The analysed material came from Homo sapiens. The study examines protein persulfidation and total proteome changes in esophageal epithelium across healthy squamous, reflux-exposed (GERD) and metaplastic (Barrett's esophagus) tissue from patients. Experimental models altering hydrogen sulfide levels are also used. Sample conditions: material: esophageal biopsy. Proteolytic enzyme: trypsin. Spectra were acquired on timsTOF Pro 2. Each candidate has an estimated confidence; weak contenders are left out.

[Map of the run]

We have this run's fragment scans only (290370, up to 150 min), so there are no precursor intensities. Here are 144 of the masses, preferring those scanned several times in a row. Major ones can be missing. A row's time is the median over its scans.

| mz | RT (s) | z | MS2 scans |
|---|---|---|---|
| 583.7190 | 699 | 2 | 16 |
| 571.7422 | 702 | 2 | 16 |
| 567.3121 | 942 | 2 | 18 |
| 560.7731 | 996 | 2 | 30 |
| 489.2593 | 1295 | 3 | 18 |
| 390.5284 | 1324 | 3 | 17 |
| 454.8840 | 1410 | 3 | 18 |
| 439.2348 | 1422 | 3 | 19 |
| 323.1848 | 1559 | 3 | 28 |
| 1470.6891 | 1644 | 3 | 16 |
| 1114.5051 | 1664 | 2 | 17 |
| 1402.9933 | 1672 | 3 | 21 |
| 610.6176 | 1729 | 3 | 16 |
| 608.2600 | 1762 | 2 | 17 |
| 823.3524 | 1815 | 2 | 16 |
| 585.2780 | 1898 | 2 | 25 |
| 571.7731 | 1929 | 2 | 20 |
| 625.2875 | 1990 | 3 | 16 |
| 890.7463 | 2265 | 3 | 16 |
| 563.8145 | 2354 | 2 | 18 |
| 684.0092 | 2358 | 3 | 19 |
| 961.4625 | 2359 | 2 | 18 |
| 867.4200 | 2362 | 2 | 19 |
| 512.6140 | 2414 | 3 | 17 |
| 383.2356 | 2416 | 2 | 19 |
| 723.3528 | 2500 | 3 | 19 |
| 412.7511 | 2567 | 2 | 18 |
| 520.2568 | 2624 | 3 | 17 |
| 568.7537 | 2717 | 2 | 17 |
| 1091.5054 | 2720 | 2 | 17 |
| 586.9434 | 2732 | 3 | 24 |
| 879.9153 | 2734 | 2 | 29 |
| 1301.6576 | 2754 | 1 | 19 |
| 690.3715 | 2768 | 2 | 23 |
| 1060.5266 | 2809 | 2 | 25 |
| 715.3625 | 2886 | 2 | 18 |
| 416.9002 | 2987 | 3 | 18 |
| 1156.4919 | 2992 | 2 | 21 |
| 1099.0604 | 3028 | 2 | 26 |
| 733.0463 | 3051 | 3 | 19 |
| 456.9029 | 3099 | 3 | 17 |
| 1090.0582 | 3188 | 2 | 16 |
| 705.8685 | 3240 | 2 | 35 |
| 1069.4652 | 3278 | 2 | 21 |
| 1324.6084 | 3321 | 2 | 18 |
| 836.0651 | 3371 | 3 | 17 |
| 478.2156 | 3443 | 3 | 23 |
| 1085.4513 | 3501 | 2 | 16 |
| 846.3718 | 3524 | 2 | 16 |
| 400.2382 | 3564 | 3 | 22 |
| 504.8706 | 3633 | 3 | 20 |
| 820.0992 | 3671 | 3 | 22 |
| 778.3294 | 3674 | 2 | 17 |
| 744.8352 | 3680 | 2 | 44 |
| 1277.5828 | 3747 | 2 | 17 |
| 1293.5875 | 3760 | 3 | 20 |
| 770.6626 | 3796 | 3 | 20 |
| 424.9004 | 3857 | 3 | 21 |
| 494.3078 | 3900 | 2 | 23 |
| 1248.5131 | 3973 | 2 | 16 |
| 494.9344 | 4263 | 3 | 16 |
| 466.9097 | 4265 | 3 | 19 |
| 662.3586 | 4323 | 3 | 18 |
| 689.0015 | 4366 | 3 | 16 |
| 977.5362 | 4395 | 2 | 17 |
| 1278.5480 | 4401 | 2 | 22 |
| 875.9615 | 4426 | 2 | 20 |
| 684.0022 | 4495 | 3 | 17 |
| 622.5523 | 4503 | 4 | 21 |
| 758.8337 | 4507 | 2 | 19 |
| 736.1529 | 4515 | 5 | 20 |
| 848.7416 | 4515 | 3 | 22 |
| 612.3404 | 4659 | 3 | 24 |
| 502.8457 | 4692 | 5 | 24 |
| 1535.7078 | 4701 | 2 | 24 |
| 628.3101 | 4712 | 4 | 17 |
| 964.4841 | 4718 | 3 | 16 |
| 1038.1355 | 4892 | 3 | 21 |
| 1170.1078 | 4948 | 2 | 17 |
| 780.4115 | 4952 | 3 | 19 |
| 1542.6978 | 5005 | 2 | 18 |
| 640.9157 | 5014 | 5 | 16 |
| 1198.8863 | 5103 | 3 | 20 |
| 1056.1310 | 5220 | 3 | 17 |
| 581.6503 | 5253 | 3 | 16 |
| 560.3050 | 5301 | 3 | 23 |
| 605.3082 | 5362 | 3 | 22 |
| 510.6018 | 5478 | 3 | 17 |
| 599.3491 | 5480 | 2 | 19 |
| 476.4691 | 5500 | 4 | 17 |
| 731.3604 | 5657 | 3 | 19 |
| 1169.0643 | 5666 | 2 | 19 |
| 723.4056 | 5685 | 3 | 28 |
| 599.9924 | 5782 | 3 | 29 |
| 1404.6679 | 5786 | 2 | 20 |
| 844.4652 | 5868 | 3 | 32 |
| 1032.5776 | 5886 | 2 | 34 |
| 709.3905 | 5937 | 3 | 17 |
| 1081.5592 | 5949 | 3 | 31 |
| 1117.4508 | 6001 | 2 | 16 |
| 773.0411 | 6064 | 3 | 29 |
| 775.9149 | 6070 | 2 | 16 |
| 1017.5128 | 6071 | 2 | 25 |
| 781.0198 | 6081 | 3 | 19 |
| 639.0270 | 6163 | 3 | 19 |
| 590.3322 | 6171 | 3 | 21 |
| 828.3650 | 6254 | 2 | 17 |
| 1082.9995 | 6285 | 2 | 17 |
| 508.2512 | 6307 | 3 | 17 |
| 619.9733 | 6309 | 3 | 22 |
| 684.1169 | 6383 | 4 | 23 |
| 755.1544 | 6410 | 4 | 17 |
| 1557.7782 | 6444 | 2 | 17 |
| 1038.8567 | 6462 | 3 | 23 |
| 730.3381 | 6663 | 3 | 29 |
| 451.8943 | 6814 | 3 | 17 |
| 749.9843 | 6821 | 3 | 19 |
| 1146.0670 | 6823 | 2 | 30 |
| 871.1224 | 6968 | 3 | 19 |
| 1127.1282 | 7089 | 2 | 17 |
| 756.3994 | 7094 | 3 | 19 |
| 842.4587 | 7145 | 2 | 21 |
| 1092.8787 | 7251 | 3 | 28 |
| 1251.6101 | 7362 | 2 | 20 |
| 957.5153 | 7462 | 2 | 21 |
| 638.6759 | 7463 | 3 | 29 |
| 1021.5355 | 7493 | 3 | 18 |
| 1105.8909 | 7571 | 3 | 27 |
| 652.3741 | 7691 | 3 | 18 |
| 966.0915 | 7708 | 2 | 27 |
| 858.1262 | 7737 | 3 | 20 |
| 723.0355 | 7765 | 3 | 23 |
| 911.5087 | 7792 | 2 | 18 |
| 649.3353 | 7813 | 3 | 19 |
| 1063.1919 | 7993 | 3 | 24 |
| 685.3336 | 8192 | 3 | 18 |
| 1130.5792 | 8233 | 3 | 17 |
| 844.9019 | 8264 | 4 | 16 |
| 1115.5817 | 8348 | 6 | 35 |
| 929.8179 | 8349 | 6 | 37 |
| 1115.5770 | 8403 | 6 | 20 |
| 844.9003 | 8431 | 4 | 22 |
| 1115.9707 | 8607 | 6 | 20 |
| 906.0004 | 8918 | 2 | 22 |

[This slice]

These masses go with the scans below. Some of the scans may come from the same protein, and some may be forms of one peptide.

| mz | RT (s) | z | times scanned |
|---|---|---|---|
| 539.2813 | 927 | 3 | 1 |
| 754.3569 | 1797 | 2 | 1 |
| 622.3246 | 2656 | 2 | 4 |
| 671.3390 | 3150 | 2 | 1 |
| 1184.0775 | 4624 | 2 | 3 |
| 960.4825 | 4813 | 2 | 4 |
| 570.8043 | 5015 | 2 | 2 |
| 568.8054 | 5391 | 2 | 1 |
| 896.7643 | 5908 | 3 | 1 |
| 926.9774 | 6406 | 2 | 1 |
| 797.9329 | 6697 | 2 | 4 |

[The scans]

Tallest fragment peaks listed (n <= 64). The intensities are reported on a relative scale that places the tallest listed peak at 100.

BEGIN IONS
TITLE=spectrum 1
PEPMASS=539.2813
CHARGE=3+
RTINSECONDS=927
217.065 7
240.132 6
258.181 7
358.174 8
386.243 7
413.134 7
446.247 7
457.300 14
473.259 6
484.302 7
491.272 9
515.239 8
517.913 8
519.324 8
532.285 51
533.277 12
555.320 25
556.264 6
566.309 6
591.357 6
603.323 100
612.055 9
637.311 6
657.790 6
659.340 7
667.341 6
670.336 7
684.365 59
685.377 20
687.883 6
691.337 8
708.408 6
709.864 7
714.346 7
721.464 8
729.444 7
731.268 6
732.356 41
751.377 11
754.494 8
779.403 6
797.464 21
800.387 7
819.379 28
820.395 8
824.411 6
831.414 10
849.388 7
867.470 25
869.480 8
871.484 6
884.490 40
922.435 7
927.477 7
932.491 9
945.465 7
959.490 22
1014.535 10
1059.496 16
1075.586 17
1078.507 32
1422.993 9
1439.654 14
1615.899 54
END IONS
Interpretation: no confident match

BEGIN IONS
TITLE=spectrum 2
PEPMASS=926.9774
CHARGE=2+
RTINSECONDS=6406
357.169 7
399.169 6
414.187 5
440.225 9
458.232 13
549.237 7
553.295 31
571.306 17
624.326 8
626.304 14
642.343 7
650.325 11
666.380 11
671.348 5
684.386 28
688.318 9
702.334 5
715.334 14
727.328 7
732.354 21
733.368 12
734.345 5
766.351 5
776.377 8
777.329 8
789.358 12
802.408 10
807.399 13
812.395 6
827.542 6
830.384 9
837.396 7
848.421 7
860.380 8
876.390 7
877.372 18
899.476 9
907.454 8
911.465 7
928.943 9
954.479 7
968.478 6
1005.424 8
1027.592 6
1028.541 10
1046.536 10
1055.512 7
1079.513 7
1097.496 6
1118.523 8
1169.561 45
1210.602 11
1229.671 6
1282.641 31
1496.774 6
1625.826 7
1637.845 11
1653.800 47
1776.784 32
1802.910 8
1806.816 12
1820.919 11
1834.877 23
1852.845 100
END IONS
Interpretation: EQISLAEKKMLDYER (strong)
Peak labels: y10 = 1282.641 | b5-H2O = 553.295 | b5 = 571.306 | b4 = 458.232 | y12-NH3++ = 733.368 | b8 = 899.476 | b6-H2O = 624.326 | y7 = 954.479 | b6 = 642.343 | b9 = 1027.592

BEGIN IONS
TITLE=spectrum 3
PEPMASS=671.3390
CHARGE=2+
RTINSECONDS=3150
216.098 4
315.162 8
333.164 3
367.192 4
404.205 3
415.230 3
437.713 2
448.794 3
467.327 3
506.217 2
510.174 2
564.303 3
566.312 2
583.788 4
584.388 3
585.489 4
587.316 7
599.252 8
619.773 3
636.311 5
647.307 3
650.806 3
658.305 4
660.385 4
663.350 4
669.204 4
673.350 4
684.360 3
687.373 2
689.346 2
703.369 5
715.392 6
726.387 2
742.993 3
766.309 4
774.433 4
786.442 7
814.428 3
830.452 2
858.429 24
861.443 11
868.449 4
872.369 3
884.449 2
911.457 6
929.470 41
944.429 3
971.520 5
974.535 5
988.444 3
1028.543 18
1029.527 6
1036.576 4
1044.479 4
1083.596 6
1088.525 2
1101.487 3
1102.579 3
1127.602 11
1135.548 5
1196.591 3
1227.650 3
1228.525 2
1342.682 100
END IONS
Interpretation: no peptide assigned

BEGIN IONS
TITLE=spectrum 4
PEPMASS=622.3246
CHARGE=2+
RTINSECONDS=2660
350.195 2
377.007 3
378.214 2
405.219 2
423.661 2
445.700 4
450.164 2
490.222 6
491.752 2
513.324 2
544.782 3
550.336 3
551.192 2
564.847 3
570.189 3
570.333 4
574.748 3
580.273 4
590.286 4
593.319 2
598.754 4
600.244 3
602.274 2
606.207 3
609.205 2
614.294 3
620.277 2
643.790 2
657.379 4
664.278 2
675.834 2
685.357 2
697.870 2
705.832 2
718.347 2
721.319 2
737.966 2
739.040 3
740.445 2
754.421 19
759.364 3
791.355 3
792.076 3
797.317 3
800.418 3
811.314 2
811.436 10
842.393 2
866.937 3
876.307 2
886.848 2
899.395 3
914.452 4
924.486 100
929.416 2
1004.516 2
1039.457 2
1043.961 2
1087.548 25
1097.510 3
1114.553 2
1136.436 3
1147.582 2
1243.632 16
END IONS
Interpretation: VGYP[Oxidation]GPSGPLGAR (strong)
Peak labels: y10 = 924.486 | y11 = 1087.548 | y8 = 754.421 | precursor = 1243.632 | y9 = 811.436 | b5 = 490.222 | y7 = 657.379 | y6 = 570.333 | y5 = 513.324

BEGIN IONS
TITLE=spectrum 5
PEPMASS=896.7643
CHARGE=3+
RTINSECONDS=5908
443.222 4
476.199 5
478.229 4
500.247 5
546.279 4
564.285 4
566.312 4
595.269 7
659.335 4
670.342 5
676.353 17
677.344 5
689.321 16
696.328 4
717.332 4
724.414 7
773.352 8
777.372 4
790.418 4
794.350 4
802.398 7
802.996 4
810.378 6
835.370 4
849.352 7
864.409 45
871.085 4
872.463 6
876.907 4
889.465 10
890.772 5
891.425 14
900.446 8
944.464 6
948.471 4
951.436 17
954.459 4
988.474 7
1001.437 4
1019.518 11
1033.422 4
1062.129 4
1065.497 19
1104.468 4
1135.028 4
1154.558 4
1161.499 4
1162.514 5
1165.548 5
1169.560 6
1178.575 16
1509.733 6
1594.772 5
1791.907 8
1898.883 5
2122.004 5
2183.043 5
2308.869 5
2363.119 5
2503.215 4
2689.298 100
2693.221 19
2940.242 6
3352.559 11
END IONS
Interpretation: SSFQLLNVEYNSQLNSPATQEYR (strong)
Peak labels: y7 = 864.409 | y9 = 1065.497 | b6 = 676.353 | y8 = 951.436 | y10 = 1178.575 | y15-H2O++ = 891.425 | b8 = 889.465 | b8-NH3 = 872.463 | precursor-H2O+++ = 890.772 | y16 = 1898.883 | internal NSQL = 443.222 | b7 = 790.418 | b6-NH3 = 659.335 | y5 = 696.328

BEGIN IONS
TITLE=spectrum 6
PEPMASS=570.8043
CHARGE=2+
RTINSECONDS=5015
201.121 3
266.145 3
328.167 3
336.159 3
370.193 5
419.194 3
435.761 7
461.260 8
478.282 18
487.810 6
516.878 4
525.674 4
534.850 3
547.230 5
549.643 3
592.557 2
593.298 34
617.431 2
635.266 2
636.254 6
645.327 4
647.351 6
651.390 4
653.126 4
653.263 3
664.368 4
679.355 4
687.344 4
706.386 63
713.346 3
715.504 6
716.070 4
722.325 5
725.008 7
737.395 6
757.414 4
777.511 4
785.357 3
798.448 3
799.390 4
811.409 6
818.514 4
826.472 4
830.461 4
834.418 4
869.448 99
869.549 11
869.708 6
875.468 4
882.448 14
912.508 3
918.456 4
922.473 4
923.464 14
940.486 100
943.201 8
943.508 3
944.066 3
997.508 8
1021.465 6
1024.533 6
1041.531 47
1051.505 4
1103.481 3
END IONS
Interpretation: VTAYLDW[Trp->Kynurenin]IR (strong)
Peak labels: y7 = 940.486 | y6 = 869.448 | y5 = 706.386 | y8 = 1041.531 | y4 = 593.298 | y7-NH3 = 923.464 | b6-H2O = 645.327 | y7-H2O = 922.473 | internal LDW[Trp->Kynurenin] = 419.194 | b2 = 201.121

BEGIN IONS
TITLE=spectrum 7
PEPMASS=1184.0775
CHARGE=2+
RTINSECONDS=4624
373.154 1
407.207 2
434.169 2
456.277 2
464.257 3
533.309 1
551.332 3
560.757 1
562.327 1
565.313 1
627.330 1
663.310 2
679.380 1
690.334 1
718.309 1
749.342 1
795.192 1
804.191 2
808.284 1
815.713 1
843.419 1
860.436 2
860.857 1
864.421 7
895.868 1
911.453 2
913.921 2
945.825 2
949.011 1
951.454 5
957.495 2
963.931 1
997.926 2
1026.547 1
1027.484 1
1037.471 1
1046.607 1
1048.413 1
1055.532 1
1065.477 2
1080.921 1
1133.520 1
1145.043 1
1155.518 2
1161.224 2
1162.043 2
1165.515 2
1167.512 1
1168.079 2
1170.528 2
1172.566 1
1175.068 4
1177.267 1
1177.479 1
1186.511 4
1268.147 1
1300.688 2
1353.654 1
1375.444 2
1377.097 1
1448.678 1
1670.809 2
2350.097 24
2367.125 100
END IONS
Against scan 5, the neutral mass is about 321.13 Da lighter. Recurring here: that scan's y7, y8 and y9.
Interpretation: QLLNVEYNSQLNSPATQEYR (strong)
Peak labels: y7 = 864.421 | y8 = 951.454 | precursor-H2O++ = 1175.068 | y9 = 1065.477 | b7 = 860.436 | y14 = 1670.809 | b7-NH3 = 843.419 | b6-H2O = 679.380 | b10-NH3 = 1172.566

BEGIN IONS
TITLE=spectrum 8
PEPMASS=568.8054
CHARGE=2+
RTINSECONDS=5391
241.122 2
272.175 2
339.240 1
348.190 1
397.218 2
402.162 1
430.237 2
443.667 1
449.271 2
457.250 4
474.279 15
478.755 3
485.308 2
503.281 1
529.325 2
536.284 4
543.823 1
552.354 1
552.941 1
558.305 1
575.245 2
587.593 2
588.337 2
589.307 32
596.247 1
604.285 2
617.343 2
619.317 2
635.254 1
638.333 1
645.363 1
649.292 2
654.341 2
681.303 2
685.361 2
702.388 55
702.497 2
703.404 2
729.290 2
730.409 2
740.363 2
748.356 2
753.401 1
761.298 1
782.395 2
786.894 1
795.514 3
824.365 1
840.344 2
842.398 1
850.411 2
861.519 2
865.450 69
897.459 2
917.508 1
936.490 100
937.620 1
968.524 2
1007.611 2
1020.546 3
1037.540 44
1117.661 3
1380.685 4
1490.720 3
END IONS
Against scan 6, the neutral mass is about 4.00 Da lighter. Shifted by that mass: that scan's y4 to 589.307, y5 to 702.388, y6 to 865.450, y7 to 936.490, y8 to 1037.540.
Interpretation: VTAYLDWIR (very strong)
Peak labels: y7 = 936.490 | y6 = 865.450 | y5 = 702.388 | y8 = 1037.540 | y4 = 589.307 | y3 = 474.279 | y3-NH3 = 457.250 | y5-NH3 = 685.361 | internal AYL = 348.190

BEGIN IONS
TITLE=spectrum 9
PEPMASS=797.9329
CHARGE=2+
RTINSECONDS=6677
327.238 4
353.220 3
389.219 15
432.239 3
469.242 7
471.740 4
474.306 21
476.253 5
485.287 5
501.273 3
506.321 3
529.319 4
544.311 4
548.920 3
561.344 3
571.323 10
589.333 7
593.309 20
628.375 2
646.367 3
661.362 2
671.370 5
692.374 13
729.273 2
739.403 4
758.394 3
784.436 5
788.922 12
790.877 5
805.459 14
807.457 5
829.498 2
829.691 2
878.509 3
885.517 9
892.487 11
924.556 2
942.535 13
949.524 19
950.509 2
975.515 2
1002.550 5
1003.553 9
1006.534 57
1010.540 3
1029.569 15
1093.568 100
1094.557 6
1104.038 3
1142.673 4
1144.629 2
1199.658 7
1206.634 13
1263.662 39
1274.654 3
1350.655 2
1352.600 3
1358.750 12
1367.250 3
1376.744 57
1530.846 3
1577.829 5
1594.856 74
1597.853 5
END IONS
Interpretation: FALGLSGGSLVSM[Oxidation]LAR (very strong)
Peak labels: y11 = 1093.568 | precursor = 1594.856 | y14 = 1376.744 | y10 = 1006.534 | y13 = 1263.662 | y5 = 593.309 | y9 = 949.524 | b4 = 389.219 | y11-CH4SO = 1029.569 | y7 = 805.459 | y10-CH4SO = 942.535 | y6 = 692.374 | y12 = 1206.634 | y14-H2O = 1358.750 | precursor-H2O++ = 788.922 | y8 = 892.487 | b6-H2O = 571.323 | y9-CH4SO = 885.517 | b6 = 589.333 | b11 = 1002.550 | b7 = 646.367 | y6-CH4SO = 628.375

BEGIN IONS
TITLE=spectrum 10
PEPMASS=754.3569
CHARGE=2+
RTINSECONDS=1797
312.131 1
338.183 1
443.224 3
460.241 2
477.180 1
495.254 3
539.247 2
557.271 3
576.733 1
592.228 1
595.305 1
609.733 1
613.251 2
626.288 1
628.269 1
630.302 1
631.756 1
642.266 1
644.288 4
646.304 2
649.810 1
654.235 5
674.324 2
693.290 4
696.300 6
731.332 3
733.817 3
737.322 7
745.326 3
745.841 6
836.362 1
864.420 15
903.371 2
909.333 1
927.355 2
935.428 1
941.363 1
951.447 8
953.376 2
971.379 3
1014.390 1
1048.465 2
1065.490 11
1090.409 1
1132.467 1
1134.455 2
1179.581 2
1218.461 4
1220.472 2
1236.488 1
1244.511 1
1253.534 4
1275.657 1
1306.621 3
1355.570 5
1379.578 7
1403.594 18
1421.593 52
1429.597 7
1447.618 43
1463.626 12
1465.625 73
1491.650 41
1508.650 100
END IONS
Compared with scan 7, the neutral mass is about 859.44 Da lighter. Recurring here: that scan's y7, y8 and y9.
Interpretation: NSQLNSPATQEYR (moderate)
Peak labels: y7 = 864.420 | y9 = 1065.490 | y8 = 951.447 | precursor-NH3++ = 745.841 | b6 = 644.288 | b4 = 443.224 | b5 = 557.271 | y11 = 1306.621 | y9-NH3 = 1048.465 | b5-H2O = 539.247 | b6-H2O = 626.288 | b3-H2O = 312.131 | y2 = 338.183

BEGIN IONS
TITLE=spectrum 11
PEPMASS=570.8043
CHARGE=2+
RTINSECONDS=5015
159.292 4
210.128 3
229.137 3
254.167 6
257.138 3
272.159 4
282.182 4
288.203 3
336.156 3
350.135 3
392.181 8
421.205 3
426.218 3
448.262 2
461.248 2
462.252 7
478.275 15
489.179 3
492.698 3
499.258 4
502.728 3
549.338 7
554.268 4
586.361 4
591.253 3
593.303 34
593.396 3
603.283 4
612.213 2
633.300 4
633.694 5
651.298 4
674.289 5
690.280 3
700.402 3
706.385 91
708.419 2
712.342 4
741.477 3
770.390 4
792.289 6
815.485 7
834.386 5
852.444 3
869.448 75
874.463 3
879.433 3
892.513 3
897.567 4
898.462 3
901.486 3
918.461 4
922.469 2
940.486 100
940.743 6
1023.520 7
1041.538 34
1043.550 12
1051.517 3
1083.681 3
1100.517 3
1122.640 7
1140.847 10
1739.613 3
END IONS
The same precursor as scan 6 and at about the same time. Shared peaks include that scan's y4, y5, y6, y7 and y8.
Interpretation: VTAYLDW[Trp->Kynurenin]IR (strong)
Peak labels: y7 = 940.486 | y5 = 706.385 | y6 = 869.448 | y4 = 593.303 | y8 = 1041.538 | y3 = 478.275 | internal YLD = 392.181 | y8-H2O = 1023.520 | b3 = 272.159 | internal TAY = 336.156 | y6-H2O++ = 426.218 | y2 = 288.203 | y3-NH3 = 461.248 | y7-H2O = 922.469

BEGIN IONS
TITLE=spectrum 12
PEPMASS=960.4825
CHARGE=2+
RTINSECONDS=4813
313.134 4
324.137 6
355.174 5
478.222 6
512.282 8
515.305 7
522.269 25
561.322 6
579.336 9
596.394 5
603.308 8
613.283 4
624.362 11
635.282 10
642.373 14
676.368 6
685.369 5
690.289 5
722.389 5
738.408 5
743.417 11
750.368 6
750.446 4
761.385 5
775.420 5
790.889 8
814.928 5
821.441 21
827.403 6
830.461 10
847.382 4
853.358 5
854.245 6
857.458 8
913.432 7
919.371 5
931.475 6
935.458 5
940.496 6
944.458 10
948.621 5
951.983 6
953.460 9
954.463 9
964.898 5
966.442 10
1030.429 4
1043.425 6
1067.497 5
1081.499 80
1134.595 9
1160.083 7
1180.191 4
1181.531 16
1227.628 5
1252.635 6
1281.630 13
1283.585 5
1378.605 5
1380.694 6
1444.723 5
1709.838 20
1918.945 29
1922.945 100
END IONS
Interpretation: no peptide assigned

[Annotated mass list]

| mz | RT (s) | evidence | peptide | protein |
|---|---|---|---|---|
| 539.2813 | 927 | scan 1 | not assigned | - |
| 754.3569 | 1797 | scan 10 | NSQLNSPATQEYR (uncertain) | TMPRSS11D, if the peptide is right |
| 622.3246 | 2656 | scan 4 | VGYP[Oxidation]GPSGPLGAR | C1QA |
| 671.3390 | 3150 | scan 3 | not assigned | - |
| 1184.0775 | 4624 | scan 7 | QLLNVEYNSQLNSPATQEYR | TMPRSS11D |
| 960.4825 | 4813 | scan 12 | not assigned | - |
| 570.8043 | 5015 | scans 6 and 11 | VTAYLDW[Trp->Kynurenin]IR | TMPRSS11D |
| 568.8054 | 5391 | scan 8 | VTAYLDWIR | TMPRSS11D |
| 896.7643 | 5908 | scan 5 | SSFQLLNVEYNSQLNSPATQEYR | TMPRSS11D |
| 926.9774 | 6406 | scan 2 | EQISLAEKKMLDYER | CLIP2 |
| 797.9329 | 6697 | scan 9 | FALGLSGGSLVSM[Oxidation]LAR | PGLS |

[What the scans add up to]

- Scans 5, 6, 7, 8 and 11: 3 peptides of Transmembrane protease serine 11D (TMPRSS11D, O60235). These scans cover residues 52-74 and 405-413 of its 418 residues. Scan 10 may belong here too.